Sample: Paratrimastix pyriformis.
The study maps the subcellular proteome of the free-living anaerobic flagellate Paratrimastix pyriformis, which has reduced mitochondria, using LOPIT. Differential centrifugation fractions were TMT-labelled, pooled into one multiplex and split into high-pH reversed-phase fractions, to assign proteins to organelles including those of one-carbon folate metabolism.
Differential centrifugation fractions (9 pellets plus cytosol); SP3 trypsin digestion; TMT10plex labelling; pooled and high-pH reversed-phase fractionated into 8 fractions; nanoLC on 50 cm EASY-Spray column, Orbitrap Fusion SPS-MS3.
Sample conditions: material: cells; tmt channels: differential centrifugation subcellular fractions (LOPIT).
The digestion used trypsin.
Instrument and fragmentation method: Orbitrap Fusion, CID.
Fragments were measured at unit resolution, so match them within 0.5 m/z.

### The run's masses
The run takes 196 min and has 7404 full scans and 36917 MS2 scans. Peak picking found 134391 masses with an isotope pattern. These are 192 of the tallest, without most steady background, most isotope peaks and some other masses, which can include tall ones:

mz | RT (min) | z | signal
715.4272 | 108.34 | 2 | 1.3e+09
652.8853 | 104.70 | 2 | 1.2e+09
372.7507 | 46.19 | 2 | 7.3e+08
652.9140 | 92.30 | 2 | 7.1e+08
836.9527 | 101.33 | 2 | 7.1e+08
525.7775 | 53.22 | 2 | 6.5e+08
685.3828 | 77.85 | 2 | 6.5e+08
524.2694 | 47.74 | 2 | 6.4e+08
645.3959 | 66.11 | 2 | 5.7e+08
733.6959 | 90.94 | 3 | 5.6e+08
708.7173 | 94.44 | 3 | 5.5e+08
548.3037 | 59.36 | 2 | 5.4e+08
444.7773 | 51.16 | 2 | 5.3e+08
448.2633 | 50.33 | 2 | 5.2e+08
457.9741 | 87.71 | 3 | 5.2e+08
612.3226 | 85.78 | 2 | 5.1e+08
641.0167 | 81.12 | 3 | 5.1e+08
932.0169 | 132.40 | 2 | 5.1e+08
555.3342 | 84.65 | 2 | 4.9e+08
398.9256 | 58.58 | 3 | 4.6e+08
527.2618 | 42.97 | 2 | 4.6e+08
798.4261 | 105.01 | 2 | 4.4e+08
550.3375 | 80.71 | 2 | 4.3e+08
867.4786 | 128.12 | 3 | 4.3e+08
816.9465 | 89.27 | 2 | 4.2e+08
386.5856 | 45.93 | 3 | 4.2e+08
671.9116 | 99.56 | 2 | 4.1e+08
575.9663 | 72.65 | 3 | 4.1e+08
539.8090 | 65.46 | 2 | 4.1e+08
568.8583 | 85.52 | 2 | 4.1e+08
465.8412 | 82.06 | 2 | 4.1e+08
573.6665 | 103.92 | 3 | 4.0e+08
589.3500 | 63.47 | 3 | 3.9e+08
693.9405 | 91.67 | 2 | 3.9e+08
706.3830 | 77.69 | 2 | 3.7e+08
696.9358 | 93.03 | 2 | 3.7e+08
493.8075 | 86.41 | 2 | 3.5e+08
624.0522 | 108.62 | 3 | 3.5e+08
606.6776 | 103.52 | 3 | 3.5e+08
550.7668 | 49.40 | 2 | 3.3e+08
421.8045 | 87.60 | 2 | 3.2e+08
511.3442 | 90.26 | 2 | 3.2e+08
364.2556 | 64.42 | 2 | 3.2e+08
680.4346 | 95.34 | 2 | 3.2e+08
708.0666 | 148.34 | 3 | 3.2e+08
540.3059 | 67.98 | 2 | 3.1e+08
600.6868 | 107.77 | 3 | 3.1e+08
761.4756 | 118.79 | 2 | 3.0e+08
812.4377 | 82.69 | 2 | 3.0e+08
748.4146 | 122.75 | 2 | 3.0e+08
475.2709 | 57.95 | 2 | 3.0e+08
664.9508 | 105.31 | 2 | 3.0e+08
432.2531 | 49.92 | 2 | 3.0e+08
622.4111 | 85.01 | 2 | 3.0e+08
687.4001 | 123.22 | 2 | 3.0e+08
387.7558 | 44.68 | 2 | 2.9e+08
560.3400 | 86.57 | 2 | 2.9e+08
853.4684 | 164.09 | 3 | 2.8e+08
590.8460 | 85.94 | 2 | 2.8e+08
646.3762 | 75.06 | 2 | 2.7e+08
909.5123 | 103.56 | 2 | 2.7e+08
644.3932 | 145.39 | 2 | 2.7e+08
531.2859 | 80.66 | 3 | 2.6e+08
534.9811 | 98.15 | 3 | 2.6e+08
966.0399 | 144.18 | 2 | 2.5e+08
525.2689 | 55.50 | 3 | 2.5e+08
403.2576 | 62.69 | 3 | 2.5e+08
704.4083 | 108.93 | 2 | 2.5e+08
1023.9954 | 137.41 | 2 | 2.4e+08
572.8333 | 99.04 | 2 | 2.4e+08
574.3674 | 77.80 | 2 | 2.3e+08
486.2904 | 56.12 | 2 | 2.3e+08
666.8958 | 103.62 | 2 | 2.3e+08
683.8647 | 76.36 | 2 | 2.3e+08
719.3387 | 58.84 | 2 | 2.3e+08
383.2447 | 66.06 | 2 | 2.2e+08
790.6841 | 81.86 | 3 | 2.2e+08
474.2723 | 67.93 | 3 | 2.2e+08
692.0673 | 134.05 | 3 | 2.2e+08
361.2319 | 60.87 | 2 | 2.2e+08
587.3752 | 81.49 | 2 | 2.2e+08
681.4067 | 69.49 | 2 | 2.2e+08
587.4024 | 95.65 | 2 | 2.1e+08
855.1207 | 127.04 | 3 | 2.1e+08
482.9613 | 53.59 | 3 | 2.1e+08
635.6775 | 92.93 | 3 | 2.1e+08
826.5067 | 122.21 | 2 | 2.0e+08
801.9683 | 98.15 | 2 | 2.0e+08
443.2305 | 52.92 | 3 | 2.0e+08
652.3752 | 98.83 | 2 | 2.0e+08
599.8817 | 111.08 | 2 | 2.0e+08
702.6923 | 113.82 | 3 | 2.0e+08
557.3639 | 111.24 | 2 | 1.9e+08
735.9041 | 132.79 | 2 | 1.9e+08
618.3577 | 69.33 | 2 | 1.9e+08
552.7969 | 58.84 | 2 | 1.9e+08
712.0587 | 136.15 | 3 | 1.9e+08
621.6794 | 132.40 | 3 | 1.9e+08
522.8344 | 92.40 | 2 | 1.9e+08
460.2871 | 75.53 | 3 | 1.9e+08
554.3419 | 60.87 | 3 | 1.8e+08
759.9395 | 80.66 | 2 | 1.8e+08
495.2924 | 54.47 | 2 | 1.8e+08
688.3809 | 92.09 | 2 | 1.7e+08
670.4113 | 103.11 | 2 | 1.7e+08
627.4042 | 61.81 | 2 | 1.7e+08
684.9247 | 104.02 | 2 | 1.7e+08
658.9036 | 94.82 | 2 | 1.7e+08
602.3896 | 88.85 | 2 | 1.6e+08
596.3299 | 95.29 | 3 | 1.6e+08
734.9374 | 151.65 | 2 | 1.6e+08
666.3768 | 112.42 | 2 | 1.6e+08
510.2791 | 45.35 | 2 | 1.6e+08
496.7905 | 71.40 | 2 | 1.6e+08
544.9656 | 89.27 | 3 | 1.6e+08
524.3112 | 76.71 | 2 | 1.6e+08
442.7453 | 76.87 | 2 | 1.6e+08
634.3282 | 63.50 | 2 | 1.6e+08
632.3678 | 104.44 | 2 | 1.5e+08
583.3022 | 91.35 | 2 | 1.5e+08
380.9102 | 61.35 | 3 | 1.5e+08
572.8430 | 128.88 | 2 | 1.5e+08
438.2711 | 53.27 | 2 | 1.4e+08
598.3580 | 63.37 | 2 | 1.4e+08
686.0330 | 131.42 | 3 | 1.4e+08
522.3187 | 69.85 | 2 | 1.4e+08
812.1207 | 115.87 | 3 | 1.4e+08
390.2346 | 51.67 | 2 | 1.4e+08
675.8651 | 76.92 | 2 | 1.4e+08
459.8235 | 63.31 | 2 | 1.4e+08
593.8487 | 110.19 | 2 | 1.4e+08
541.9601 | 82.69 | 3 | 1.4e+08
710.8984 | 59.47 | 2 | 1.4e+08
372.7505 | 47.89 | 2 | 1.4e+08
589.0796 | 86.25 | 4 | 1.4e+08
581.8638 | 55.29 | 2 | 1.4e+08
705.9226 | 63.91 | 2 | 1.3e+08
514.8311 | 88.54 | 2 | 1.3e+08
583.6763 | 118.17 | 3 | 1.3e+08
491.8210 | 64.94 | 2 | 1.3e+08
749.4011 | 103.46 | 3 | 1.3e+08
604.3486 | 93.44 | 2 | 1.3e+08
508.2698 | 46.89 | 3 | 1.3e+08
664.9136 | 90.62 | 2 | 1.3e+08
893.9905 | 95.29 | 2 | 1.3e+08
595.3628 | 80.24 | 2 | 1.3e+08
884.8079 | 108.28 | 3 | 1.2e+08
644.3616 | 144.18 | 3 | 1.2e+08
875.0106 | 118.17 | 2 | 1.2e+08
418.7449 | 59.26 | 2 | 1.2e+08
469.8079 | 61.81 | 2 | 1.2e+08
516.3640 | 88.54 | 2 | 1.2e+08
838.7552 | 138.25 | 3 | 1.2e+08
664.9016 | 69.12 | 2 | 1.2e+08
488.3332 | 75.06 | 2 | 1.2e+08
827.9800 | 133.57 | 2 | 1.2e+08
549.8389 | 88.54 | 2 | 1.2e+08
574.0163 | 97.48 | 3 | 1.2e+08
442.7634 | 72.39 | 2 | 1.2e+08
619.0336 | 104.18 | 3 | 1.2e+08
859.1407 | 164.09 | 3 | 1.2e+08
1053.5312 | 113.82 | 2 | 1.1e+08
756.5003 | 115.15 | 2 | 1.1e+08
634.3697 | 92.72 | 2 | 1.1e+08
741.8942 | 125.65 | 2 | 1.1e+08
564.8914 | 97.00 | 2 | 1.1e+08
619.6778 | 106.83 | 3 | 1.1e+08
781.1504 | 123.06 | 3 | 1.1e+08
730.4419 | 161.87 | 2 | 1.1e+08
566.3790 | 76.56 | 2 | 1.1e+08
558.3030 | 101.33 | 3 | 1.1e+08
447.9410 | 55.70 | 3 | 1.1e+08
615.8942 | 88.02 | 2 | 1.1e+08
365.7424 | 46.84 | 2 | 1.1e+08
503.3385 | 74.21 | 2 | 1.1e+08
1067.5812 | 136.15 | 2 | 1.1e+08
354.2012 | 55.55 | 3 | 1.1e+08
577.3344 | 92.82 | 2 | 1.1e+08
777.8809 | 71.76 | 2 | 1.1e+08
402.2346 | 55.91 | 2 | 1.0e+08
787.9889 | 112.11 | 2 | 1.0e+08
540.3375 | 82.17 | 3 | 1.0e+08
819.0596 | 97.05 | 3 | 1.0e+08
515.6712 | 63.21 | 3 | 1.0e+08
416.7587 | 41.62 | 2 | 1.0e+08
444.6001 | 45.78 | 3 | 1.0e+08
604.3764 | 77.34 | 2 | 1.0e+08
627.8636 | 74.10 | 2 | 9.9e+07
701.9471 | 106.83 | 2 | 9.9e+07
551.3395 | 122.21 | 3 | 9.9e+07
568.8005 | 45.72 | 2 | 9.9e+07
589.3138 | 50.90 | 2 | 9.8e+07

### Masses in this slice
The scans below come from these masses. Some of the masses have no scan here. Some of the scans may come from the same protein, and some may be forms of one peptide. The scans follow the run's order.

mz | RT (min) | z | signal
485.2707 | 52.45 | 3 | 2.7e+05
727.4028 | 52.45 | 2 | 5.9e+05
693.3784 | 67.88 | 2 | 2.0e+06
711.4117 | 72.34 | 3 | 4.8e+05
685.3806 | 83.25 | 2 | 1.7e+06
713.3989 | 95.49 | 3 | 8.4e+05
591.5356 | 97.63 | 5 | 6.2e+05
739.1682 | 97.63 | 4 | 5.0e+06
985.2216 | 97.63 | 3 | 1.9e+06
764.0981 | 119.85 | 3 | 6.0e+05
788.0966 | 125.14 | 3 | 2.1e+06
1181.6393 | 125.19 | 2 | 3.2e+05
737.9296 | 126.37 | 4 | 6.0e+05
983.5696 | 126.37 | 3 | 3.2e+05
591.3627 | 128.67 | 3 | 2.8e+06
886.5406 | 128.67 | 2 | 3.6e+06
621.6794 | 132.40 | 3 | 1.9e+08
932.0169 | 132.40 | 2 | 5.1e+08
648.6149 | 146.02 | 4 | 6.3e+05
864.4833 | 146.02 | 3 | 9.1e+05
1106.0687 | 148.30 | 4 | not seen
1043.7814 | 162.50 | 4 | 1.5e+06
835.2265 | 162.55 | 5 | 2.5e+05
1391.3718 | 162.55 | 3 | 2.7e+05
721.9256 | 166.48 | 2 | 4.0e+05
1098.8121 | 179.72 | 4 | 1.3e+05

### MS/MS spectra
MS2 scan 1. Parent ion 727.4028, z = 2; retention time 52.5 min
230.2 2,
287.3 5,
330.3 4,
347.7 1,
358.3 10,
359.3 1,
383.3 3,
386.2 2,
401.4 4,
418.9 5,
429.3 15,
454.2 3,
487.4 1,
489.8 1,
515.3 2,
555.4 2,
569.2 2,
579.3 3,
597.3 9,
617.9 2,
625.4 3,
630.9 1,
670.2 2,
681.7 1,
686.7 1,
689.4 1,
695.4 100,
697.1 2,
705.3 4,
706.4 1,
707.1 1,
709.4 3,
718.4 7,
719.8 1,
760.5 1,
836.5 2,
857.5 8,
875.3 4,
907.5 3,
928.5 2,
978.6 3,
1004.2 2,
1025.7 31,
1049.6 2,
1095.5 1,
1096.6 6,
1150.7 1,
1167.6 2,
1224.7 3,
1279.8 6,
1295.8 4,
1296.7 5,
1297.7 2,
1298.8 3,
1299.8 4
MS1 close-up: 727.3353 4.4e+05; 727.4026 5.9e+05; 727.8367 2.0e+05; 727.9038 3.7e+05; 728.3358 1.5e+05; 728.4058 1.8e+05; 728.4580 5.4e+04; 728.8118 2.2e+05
Assignments:
mz,ion
1025.7,y11+
429.3,b3+
358.3,b2+
597.3,b5+
857.5,y9+
718.4,precursor-H2O++
1279.8,b13+
1096.6,y12+
330.3,a2+
401.4,a3+
978.6,b10+
579.3,b5-H2O+
907.5,b9+
836.5,b8+
1049.6,b11+
359.3,b2+ iso1
Peptide call: [TMT6plex]-GAAPAPAAAAATER (99%)

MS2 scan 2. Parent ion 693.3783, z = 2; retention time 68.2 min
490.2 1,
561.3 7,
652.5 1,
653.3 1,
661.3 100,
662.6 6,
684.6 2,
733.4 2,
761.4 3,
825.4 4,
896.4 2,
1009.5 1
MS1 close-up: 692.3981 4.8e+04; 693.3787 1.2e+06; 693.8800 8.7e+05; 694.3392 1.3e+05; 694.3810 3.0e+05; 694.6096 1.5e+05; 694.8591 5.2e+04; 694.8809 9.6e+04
Assignments:
mz,ion
561.3,y3+
825.4,b5+
684.6,precursor-H2O++
Peptide call: [TMT6plex]-M[Oxidation]LYGDANK[TMT6plex] (90%)

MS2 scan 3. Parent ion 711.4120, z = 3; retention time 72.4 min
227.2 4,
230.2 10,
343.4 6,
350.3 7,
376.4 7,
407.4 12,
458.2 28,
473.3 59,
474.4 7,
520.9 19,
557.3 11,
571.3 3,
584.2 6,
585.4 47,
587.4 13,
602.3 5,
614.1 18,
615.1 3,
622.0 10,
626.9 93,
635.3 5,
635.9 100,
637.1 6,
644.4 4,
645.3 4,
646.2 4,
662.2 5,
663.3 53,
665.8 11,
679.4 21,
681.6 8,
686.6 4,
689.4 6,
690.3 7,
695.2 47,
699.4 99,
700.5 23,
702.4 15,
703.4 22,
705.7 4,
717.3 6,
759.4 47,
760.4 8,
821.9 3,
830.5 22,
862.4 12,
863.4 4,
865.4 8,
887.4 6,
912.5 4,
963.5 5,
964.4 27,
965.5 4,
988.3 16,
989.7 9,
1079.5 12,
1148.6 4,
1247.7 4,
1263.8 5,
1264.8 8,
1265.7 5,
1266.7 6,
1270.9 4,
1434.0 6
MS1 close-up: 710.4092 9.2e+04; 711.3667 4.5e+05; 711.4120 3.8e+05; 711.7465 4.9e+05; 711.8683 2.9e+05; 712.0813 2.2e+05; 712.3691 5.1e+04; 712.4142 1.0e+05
Assignments:
mz,ion
635.9,b7++
699.4,y4+
626.9,b7-H2O++
473.3,y2+
585.4,b6++
700.5,y4+ iso1
830.5,b10++
520.9,b5++
587.4,b1+
862.4,y5+
407.4,b3++
350.3,y4++
474.4,y2+ iso1
376.4,y1+
963.5,y6+
863.4,y5+ iso1
912.5,b4+
Peptide call: [TMT6plex]-K[TMT6plex]PEVQETYPEPK[TMT6plex] (99%)

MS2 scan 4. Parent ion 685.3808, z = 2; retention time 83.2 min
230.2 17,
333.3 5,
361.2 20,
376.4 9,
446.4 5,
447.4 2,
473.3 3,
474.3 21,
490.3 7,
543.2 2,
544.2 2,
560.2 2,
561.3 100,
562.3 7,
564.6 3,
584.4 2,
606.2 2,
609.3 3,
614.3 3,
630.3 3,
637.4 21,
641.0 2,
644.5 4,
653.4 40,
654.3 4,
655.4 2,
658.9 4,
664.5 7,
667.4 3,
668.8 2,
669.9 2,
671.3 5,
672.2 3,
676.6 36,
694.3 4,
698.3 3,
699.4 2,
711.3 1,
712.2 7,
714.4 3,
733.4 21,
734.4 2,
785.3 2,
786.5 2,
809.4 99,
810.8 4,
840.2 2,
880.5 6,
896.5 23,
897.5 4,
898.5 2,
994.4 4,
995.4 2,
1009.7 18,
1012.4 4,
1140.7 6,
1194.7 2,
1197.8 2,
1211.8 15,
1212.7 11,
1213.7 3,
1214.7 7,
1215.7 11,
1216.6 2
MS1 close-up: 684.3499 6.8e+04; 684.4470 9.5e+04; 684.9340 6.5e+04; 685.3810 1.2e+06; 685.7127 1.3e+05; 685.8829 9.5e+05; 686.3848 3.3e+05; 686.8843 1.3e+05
Assignments:
mz,ion
561.3,y3+
809.4,b5+
896.5,y6+
474.3,b2+
733.4,y5+
637.4,b3+
361.2,b1+
1009.7,y7+
376.4,y1+
490.3,y2+
562.3,y3+ iso1
880.5,b6+
333.3,a1+
446.4,a2+
694.3,b4+
994.4,b7+
897.5,y6+ iso1
473.3,y2-NH3+
609.3,a3+
995.4,b7+ iso1
734.4,y5+ iso1
Peptide call: [TMT6plex]-MLYGDANK[TMT6plex] (99%)

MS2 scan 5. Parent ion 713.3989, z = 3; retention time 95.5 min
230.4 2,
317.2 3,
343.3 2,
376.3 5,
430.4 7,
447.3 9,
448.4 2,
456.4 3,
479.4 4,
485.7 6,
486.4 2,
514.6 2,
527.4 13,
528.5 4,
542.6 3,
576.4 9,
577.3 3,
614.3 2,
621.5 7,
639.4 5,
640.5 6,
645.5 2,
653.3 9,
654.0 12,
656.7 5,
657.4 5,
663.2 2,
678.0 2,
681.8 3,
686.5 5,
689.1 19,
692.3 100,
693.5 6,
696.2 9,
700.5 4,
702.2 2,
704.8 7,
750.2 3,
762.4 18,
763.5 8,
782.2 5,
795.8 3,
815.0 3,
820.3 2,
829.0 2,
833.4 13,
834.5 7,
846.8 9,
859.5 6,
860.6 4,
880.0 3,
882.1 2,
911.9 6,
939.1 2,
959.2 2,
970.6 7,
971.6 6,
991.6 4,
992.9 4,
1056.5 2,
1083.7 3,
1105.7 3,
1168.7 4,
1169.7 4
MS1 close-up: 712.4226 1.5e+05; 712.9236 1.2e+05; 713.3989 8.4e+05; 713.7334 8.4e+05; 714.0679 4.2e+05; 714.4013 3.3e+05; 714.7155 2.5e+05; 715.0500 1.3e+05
Assignments:
mz,ion
689.1,b11++
762.4,y4+
833.4,y5+
527.4,b3+
447.3,y2+
576.4,y3+
846.8,b13++
653.3,b10++
763.5,y4+ iso1
970.6,y6+
834.5,y5+ iso1
859.5,b6+
640.5,y9++
376.3,y1+
860.6,b6+ iso1
1168.7,b9+
1083.7,y7+
577.3,y3+ iso1
317.2,b1+
882.1,b14++
448.4,y2+ iso1
Peptide call: [TMT6plex]-SPIANM[Oxidation]PVIHAWEAK[TMT6plex] (99%)

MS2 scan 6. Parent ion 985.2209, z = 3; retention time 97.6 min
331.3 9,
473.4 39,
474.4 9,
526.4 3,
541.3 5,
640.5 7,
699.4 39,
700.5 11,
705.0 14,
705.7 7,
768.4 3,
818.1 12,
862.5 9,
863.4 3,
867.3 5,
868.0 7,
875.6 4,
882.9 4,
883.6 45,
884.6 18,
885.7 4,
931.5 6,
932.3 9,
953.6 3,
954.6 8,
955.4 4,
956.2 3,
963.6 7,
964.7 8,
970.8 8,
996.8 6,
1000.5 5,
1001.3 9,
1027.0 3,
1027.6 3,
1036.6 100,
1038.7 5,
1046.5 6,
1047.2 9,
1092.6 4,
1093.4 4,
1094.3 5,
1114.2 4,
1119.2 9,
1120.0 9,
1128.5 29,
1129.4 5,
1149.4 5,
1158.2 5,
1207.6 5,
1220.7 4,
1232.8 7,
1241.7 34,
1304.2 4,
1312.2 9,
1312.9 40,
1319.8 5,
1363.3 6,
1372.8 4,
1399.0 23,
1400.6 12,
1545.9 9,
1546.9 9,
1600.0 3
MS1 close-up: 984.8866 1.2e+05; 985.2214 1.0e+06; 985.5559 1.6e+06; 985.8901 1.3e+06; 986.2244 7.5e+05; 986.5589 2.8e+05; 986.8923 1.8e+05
Compared with scan 3, the neutral mass is about 821.43 Da heavier. Recurring here: that scan's y2+, y4+, y5+ and y6+. Shifted by that mass, divided by the ion's charge: that scan's b3++ to 818.1 (b11++ here), b5++ to 931.5 (b13++ here), b7++ to 1046.5 (b15++ here).
Assignments:
mz,ion
883.6,b6+
699.4,y4+
473.4,y2+
1128.5,b16++
884.6,b6+ iso1
705.0,b9++
818.1,b11++
700.5,y4+ iso1
1546.9,y11+ iso1
1545.9,y11+
474.4,y2+ iso1
1312.2,y19++
862.5,y5+
1119.2,b16-H2O++
331.3,b1+
954.6,b7+
963.6,y6+
640.5,b4+
1046.5,b15++
931.5,b13++
1319.8,y9+
1000.5,y13++
541.3,b3+
955.4,b7+ iso1
1220.7,y8+
1092.6,y7+
863.4,y5+ iso1
768.4,b5+
Peptide call: [TMT6plex]-TPLVQDAPK[TMT6plex]PEVQETYPEPK[TMT6plex] (99%)

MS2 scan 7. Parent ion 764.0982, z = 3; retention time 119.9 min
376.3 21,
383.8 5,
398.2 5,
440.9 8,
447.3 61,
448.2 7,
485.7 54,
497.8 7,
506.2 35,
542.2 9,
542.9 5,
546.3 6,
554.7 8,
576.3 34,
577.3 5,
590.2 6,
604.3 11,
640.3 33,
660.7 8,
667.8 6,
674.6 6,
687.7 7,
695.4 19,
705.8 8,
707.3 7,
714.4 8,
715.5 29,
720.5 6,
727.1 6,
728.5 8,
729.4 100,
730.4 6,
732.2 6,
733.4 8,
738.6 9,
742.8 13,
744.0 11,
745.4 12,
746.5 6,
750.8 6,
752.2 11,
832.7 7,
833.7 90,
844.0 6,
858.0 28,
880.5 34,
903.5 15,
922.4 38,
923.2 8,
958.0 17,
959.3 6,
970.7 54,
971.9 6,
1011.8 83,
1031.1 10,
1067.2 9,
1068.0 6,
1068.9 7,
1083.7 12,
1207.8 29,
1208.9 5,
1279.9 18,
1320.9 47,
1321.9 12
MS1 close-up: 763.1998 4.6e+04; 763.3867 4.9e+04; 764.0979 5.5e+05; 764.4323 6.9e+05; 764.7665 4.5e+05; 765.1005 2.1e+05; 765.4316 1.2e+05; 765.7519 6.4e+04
Relative to scan 5, this peptide measures about 152.10 Da heavier. The peaks in common include scan 5's y1+, y2+, y3+, y5+, y6+, y7+ and y9++. Shifted by that mass, divided by the ion's charge: scan 5's b6+ to 1011.8 (b8+ here), b9+ to 1320.9 (b11+ here), b10++ to 729.4 (b12++ here), b13++ to 922.4 (b15++ here), b14++ to 958.0 (b16++ here).
Assignments:
mz,ion
729.4,b12++
833.7,y5+
1011.8,b8+
447.3,y2+
970.7,y6+
485.7,b3+ or y6++
1320.9,b11+
922.4,b15++
506.2,b8++
576.3,y3+
880.5,b7+
640.3,y9++
1207.8,b10+
858.0,b14++
376.3,y1+
695.4,b5+
1279.9,y9+
958.0,b16++
903.5,y14++
745.4,y4-NH3+
1321.9,b11+ iso1
1083.7,y7+
604.3,b10++
738.6,a6+
705.8,y10++
448.2,y2+ iso1
720.5,b12-H2O++
746.5,y4-NH3+ iso1
577.3,y3+ iso1
398.2,b2+
1208.9,b10+ iso1
Peptide call: [TMT6plex]-PASPIANMPVIHAWEAK[TMT6plex] (99%)

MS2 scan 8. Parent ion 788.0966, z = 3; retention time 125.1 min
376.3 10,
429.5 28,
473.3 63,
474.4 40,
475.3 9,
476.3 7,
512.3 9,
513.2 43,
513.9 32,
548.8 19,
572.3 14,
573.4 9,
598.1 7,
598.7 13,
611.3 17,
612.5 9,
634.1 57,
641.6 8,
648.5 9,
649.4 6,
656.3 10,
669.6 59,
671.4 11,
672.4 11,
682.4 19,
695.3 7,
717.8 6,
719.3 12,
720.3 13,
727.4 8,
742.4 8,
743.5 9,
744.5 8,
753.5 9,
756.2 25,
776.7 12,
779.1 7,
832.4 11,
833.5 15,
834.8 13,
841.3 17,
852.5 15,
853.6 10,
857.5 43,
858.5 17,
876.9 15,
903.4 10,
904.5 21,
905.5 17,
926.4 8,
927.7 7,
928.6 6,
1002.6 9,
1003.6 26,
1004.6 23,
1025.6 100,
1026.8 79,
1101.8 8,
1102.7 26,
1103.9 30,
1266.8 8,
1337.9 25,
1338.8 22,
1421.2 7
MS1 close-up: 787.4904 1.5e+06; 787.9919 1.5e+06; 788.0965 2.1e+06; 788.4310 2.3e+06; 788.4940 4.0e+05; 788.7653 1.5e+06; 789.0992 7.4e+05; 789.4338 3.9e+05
Against scan 1, this peptide measures about 908.48 Da heavier. The peaks in common include scan 1's y9+ and y11+. Shifted by that mass: that scan's b2+ to 1266.8 (b14+ here), b3+ to 1337.9 (b15+ here).
Assignments:
mz,ion
1025.6,y11+
1026.8,y11+ iso1
669.6,b15++
634.1,b14++
513.2,y11++
857.5,y9+
429.5,y9++
756.2,y17++
1337.9,b15+
1338.8,b15+ iso1
682.4,b7+
548.8,y12++
611.3,b6+
841.3,y19++
858.5,y9+ iso1
852.5,b9+
876.9,y20++
671.4,y7-H2O+
853.6,b9+ iso1
512.3,b5+
753.5,b17++
926.4,y21++
1266.8,b14+
641.6,y15++
742.4,y8-H2O+
476.3,y4+
717.8,b16++
Peptide call: VALDIVAGLTQGGAAPAPAAAAATER (90%)

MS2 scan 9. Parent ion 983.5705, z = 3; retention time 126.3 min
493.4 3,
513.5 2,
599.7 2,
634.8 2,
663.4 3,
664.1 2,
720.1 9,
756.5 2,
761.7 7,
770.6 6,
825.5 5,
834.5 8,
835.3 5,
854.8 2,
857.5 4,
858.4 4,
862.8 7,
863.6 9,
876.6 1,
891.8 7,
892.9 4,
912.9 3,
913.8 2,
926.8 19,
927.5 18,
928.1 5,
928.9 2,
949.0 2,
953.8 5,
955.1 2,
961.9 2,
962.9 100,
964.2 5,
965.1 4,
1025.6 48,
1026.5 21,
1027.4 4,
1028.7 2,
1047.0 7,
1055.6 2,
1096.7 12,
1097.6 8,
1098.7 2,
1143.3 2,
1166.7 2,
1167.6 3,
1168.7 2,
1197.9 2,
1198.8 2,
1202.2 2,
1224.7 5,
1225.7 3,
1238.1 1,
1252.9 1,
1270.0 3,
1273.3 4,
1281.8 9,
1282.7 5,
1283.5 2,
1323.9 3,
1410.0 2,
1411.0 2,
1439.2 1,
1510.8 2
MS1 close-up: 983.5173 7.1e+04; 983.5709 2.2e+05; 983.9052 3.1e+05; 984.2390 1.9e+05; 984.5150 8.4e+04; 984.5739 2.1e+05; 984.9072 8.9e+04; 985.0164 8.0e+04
Relative to scan 8, this peptide measures about 586.42 Da heavier. Recurring here: that scan's y9+ and y11+. Moved by the same mass, divided by the ion's charge: scan 8's b6+ to 1197.9 (b7+ here), b14++ to 927.5 (b15++ here), b15++ to 962.9 (b16++ here).
Assignments:
mz,ion
962.9,b16++
1025.6,y11+
1026.5,y11+ iso1
927.5,b15++
1096.7,y12+ or y24++
720.1,b10++
1281.8,y15+
891.8,b14++
770.6,b11++
1282.7,y15+ iso1
1224.7,y14+
857.5,y9+
493.4,b5++
1167.6,y13+
1225.7,y14+ iso1
1197.9,b7+
1168.7,y13+ iso1
1510.8,y17+
Peptide call: [TMT6plex]-K[TMT6plex]VALDIVAGLTQGGAAPAPAAAAATER (99%)

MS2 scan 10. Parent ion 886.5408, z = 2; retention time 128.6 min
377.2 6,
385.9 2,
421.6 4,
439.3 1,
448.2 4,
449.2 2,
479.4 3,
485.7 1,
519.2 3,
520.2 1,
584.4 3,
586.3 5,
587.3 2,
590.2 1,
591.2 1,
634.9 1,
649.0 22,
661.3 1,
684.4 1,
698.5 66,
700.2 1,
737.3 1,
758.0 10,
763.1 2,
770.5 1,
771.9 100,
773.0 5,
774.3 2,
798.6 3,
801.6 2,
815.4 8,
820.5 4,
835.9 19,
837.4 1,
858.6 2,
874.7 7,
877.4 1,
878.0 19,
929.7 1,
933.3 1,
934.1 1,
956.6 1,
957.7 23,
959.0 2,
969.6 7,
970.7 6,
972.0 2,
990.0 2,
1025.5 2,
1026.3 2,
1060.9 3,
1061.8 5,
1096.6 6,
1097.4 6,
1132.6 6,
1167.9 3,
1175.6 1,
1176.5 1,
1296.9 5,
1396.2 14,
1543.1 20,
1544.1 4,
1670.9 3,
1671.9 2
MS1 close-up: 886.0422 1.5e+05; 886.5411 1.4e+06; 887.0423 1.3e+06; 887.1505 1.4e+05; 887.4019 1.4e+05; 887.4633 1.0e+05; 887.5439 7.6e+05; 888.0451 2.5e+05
Assignments:
mz,ion
771.9,b10++
698.5,b9++
957.7,b5+
649.0,b8++
1543.1,b10+
815.4,y7+
377.2,y3+
1296.9,b8+
1544.1,b10+ iso1
798.6,y7-NH3+
1167.9,b7+
801.6,b3+
Peptide call: [TMT6plex]-K[TMT6plex]TIGVPLEVFPN (99%)

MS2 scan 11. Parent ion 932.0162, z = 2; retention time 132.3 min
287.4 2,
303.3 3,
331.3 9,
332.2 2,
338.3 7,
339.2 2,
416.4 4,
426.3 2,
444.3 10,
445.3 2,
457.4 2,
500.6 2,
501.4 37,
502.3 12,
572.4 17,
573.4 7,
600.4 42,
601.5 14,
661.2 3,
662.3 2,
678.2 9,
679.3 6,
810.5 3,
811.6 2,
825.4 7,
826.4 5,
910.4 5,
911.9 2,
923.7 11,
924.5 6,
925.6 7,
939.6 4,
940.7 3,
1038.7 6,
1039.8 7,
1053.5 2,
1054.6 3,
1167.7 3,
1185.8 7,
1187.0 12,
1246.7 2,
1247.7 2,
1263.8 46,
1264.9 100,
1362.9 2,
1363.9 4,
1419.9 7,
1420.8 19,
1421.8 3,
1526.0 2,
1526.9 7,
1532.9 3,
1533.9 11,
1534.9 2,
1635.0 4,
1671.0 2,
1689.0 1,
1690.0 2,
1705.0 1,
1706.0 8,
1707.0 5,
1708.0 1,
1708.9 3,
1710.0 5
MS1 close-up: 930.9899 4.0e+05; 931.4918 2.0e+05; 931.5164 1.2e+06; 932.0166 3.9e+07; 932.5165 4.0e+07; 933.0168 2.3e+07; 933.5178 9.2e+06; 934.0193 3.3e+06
Assignments:
mz,ion
1264.9,b10-H2O+
1263.8,y10+
600.4,b4+
501.4,b3+
572.4,a4+
601.5,b4+ iso1
502.3,b3+ iso1
444.3,b2+
331.3,b1+
678.2,y5+
1185.8,b9+
825.4,y6+
1419.9,y12+
338.3,y2+
1038.7,b8+
939.6,b7+
416.4,a2+
940.7,b7+ iso1
1532.9,y13+
810.5,b6+
303.3,a1+
1167.7,b9-H2O+
1053.5,y8+
445.3,b2+ iso1
1246.7,y10-NH3+
1526.0,b12+
811.6,b6+ iso1
1362.9,y11+
426.3,b2-H2O+
1247.7,y10-NH3+ iso1
1690.0,b13+ iso1
1671.0,b13-H2O+
1689.0,b13+
Peptide call: [TMT6plex]-TIGVPLEVFPNEYR (99%)

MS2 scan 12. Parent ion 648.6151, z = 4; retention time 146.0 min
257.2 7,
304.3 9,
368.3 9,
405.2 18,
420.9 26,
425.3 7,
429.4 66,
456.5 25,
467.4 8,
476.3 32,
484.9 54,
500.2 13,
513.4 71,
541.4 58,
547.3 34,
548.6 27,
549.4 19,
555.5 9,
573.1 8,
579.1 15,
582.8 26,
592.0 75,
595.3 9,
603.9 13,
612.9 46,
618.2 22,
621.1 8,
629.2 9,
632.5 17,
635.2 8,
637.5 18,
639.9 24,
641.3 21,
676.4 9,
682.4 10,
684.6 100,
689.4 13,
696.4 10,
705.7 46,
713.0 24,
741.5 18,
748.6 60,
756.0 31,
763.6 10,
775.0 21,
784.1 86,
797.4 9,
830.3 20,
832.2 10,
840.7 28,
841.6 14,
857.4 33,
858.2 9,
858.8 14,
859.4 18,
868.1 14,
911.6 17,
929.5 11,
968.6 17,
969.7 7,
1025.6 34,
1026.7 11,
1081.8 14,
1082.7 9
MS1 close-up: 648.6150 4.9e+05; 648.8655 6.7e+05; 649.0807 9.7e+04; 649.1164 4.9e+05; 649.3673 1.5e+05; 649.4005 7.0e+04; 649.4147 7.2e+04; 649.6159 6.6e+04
Relative to scan 8, the neutral mass is about 229.16 Da heavier. The peaks in common include that scan's y4+, y9+, y9++, y11+, y15++ and y17++. Moved by the same mass, divided by the ion's charge: scan 8's b5+ to 741.5, b6+ to 840.7, b7+ to 911.6, b9+ to 1081.8, b14++ to 748.6.
Assignments:
mz,ion
784.1,b15++
513.4,b3+
429.4,y9++
748.6,b14++
612.9,y14++
705.7,y16++
547.3,y5+
1025.6,y11+
857.4,y9+
476.3,y4+
756.0,y17++
840.7,b6+
713.0,b13++
618.2,y6+
641.3,y15++
775.0,b15-H2O++
741.5,b5+
405.2,y3+
911.6,b7+
968.6,b8+
1081.8,b9+
841.6,b6+ iso1
689.4,y7+
1026.7,y11+ iso1
304.3,y2+
1082.7,b9+ iso1
969.7,b8+ iso1
257.2,b3++
Peptide call: [TMT6plex]-VALDIVAGLTQGGAAPAPAAAAATER (99%)

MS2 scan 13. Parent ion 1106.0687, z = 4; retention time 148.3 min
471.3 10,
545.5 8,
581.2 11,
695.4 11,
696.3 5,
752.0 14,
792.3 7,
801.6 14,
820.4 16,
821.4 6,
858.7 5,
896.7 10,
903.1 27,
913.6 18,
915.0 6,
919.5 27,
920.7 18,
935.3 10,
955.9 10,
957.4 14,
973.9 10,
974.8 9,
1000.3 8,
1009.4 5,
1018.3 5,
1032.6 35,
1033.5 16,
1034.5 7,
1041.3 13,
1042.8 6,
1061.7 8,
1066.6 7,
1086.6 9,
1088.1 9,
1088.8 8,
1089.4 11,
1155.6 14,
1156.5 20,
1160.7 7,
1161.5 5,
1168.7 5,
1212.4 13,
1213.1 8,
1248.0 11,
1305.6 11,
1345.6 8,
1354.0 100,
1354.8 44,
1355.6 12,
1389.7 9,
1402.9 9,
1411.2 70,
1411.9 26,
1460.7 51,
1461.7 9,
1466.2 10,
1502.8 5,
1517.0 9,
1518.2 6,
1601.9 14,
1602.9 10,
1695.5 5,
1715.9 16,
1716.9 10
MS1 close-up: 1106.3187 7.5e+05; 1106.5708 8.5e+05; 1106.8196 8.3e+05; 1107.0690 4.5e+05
Assignments:
mz,ion
1354.0,y23++
1411.2,y24++
1460.7,y25++
1032.6,b7+
903.1,y23+++
919.5,b6+
913.6,y14++
920.7,b6+ iso1
820.4,b5+
1715.9,b14+
1033.5,b7+ iso1
752.0,b12++
1601.9,b13+
1155.6,y19++
801.6,b13++
1212.4,y20++
1041.3,y17++
1305.6,y22++
695.4,b11++
1248.0,y21++
1716.9,b14+ iso1
1602.9,b13+ iso1
973.9,y25+++
1517.0,y26++
1389.7,b11+
1088.1,y28+++
545.5,b8++
1160.7,b9+
821.4,b5+ iso1
1161.5,b9+ iso1
1502.8,b12+
858.7,b14++
1168.7,y8-H2O+
1695.5,y30++
Peptide call: [TMT6plex]-TDC[Carbamidomethyl]TLVIGANDIVNPDALDNPASPIANM[Oxidation]PVIHAW[Trp->Kynurenin]EAK[TMT6plex] (35%); else other (65%)

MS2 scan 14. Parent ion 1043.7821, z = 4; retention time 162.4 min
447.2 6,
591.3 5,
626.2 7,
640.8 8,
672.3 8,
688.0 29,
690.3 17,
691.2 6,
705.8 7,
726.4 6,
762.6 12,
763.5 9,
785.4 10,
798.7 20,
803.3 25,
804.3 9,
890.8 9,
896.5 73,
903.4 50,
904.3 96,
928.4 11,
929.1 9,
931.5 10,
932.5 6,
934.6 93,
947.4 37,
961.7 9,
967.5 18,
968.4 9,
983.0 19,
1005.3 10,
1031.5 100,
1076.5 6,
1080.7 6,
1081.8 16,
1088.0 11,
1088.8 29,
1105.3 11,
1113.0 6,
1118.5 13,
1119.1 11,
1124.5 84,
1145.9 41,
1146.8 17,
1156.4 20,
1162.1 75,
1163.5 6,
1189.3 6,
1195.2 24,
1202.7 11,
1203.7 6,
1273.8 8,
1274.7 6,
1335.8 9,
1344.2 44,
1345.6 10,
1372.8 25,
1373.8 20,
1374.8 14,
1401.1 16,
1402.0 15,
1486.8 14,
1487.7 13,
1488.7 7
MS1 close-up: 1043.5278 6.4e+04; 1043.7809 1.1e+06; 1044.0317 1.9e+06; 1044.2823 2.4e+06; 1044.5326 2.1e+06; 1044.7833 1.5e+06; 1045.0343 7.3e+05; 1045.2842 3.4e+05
Assignments:
mz,ion
1031.5,y17++
934.6,y24+++
896.5,y23+++
903.4,y14++ or a9+
1145.9,y19++
947.4,y15++
1372.8,b13+ or b27-H2O++
803.3,b7+
798.7,y12++
967.5,y25+++
690.3,b6+
1401.1,y24++
1486.8,b14+
1487.7,b14+ iso1
1105.3,b21++ or y29+++
1088.0,y18++
931.5,b9+
785.4,b7-H2O+
804.3,b7+ iso1
1273.8,b12+
672.3,b6-H2O+
705.8,y10++
1274.7,b12+ iso1
932.5,b9+ iso1
447.2,y2+
691.2,b6+ iso1
591.3,b5+
Peptide call: TDC[Carbamidomethyl]TLVIGANDIVNPDALDNPASPIANMPVIHAWEAK[TMT6plex] (99%)

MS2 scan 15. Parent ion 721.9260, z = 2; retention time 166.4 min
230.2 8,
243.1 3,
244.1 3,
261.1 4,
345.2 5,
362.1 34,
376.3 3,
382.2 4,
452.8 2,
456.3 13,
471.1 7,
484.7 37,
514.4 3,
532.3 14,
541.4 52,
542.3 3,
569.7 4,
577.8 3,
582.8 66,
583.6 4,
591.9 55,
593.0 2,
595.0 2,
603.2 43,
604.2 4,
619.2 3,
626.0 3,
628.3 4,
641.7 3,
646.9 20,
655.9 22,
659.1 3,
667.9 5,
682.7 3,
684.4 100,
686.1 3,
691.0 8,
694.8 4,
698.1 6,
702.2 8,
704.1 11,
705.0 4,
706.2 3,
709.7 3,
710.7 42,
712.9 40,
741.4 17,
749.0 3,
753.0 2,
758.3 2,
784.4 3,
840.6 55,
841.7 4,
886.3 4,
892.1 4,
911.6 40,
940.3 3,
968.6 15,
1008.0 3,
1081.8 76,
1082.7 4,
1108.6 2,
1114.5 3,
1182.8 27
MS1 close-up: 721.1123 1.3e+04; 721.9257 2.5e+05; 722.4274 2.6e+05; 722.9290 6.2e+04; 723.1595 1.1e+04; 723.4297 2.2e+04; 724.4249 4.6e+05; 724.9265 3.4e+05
Against scan 12, the neutral mass is about 1148.59 Da lighter. Recurring here: scan 12's b5+, b6+, b7+, b8+ and b9+.
Assignments:
mz,ion
1081.8,b9+
840.6,b6+
603.2,y7+
712.9,precursor-H2O++
911.6,b7+
362.1,y4+
1182.8,b10+
741.4,b5+
968.6,b8+
532.3,y6+
702.2,y8+
345.2,y4-NH3+
261.1,y3+
1082.7,b9+ iso1
841.7,b6+ iso1
604.2,y7+ iso1
382.2,b2-H2O+
628.3,b4+
243.1,y3-H2O+
1114.5,y12+
Peptide call: [TMT6plex]-VALDIVAGLTQGG (99%)

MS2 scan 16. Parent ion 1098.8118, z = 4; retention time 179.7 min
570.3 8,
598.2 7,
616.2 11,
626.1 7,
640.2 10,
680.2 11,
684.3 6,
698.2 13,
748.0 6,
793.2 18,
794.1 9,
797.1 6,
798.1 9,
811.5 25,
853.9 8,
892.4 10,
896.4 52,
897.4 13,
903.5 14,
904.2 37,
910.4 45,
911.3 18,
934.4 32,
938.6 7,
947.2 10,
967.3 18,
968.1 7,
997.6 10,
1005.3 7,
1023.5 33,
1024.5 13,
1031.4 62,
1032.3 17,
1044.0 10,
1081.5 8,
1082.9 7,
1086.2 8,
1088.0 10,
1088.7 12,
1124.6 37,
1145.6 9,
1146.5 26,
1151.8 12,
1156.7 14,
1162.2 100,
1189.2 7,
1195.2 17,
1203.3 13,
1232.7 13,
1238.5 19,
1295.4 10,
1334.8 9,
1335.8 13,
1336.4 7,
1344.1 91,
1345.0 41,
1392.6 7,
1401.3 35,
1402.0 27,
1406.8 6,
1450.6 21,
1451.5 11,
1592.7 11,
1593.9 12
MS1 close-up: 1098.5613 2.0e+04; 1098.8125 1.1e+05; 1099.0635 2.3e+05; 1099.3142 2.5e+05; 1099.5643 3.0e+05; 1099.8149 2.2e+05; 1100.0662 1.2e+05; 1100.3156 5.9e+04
Relative to scan 14, this peptide measures about 220.12 Da heavier. Shared peaks include that scan's y15++, y17++, y18++, y19++, y23+++, y24+++ and y25+++. Moved by the same mass: scan 14's b5+ to 811.5, b6+ to 910.4, b7+ to 1023.5.
Assignments:
mz,ion
1344.1,y23++
1031.4,y17++
896.4,y23+++
910.4,b6+
1023.5,b7+
934.4,y24+++
811.5,b5+
1450.6,y25++
911.3,b6+ iso1
967.3,y25+++
903.5,y14++
698.2,b4+
1024.5,b7+ iso1
1593.9,b13+ iso1
680.2,b4-H2O+
1592.7,b13+
947.2,y15++
892.4,b6-H2O+
1088.0,y18++
1295.4,y22++
1145.6,y19++
853.9,b14++
1081.5,y28+++
Peptide call: [TMT6plex]-TDC[Trioxidation]TLVIGANDIVNPDALDNPASPIANMPVIHAWEAK[TMT6plex] (85%); else other (15%)

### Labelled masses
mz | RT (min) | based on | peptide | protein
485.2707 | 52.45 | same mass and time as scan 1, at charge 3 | [TMT6plex]-GAAPAPAAAAATER | NAD(P) transhydrogenase, mitochondrial (B0F474)
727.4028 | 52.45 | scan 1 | [TMT6plex]-GAAPAPAAAAATER | NAD(P) transhydrogenase, mitochondrial (B0F474)
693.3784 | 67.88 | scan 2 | [TMT6plex]-M[Oxidation]LYGDANK[TMT6plex] | NAD(P) transhydrogenase, mitochondrial (B0F474)
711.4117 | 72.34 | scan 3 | [TMT6plex]-K[TMT6plex]PEVQETYPEPK[TMT6plex] | NAD(P) transhydrogenase, mitochondrial (B0F474)
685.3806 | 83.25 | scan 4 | [TMT6plex]-MLYGDANK[TMT6plex] | NAD(P) transhydrogenase, mitochondrial (B0F474)
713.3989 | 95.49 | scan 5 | [TMT6plex]-SPIANM[Oxidation]PVIHAWEAK[TMT6plex] | NAD(P) transhydrogenase, mitochondrial (B0F474)
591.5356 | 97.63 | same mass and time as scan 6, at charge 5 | [TMT6plex]-TPLVQDAPK[TMT6plex]PEVQETYPEPK[TMT6plex] | NAD(P) transhydrogenase, mitochondrial (B0F474)
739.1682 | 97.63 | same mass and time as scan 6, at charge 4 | [TMT6plex]-TPLVQDAPK[TMT6plex]PEVQETYPEPK[TMT6plex] | NAD(P) transhydrogenase, mitochondrial (B0F474)
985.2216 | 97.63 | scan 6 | [TMT6plex]-TPLVQDAPK[TMT6plex]PEVQETYPEPK[TMT6plex] | NAD(P) transhydrogenase, mitochondrial (B0F474)
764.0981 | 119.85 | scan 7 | [TMT6plex]-PASPIANMPVIHAWEAK[TMT6plex] | NAD(P) transhydrogenase, mitochondrial (B0F474)
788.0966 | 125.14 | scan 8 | VALDIVAGLTQGGAAPAPAAAAATER | NAD(P) transhydrogenase, mitochondrial (B0F474)
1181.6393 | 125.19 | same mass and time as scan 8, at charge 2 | VALDIVAGLTQGGAAPAPAAAAATER | NAD(P) transhydrogenase, mitochondrial (B0F474)
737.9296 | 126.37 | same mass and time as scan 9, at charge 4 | [TMT6plex]-K[TMT6plex]VALDIVAGLTQGGAAPAPAAAAATER | NAD(P) transhydrogenase, mitochondrial (B0F474)
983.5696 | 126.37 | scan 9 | [TMT6plex]-K[TMT6plex]VALDIVAGLTQGGAAPAPAAAAATER | NAD(P) transhydrogenase, mitochondrial (B0F474)
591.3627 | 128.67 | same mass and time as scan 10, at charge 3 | [TMT6plex]-K[TMT6plex]TIGVPLEVFPN | NAD(P) transhydrogenase, mitochondrial (B0F474)
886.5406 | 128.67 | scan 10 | [TMT6plex]-K[TMT6plex]TIGVPLEVFPN | NAD(P) transhydrogenase, mitochondrial (B0F474)
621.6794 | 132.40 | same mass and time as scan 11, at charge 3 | [TMT6plex]-TIGVPLEVFPNEYR | NAD(P) transhydrogenase, mitochondrial (B0F474)
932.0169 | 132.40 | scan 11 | [TMT6plex]-TIGVPLEVFPNEYR | NAD(P) transhydrogenase, mitochondrial (B0F474)
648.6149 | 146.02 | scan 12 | [TMT6plex]-VALDIVAGLTQGGAAPAPAAAAATER | NAD(P) transhydrogenase, mitochondrial (B0F474)
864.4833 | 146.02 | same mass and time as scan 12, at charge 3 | [TMT6plex]-VALDIVAGLTQGGAAPAPAAAAATER | NAD(P) transhydrogenase, mitochondrial (B0F474)
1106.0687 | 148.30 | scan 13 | [TMT6plex]-TDC[Carbamidomethyl]TLVIGANDIVNPDALDNPASPIANM[Oxidation]PVIHAW[Trp->Kynurenin]EAK[TMT6plex] (only a guess) | NAD(P) transhydrogenase, mitochondrial (B0F474), if the peptide is right
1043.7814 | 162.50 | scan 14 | TDC[Carbamidomethyl]TLVIGANDIVNPDALDNPASPIANMPVIHAWEAK[TMT6plex] | NAD(P) transhydrogenase, mitochondrial (B0F474)
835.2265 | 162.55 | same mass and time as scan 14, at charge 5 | TDC[Carbamidomethyl]TLVIGANDIVNPDALDNPASPIANMPVIHAWEAK[TMT6plex] | NAD(P) transhydrogenase, mitochondrial (B0F474)
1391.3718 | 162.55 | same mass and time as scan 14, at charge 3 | TDC[Carbamidomethyl]TLVIGANDIVNPDALDNPASPIANMPVIHAWEAK[TMT6plex] | NAD(P) transhydrogenase, mitochondrial (B0F474)
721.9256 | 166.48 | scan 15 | [TMT6plex]-VALDIVAGLTQGG | NAD(P) transhydrogenase, mitochondrial (B0F474)
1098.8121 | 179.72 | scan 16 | [TMT6plex]-TDC[Trioxidation]TLVIGANDIVNPDALDNPASPIANMPVIHAWEAK[TMT6plex] | NAD(P) transhydrogenase, mitochondrial (B0F474)

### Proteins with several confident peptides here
- Scans 1, 2, 3, 4, 5, 6, 7, 8, 9, 10, 11, 12, 14, 15 and 16: 12 peptides of NAD(P) transhydrogenase, mitochondrial (PAPYR_8461, B0F474). These scans cover residues 417-453 and 481-549 of its 1151 residues. Scan 13 may belong here too.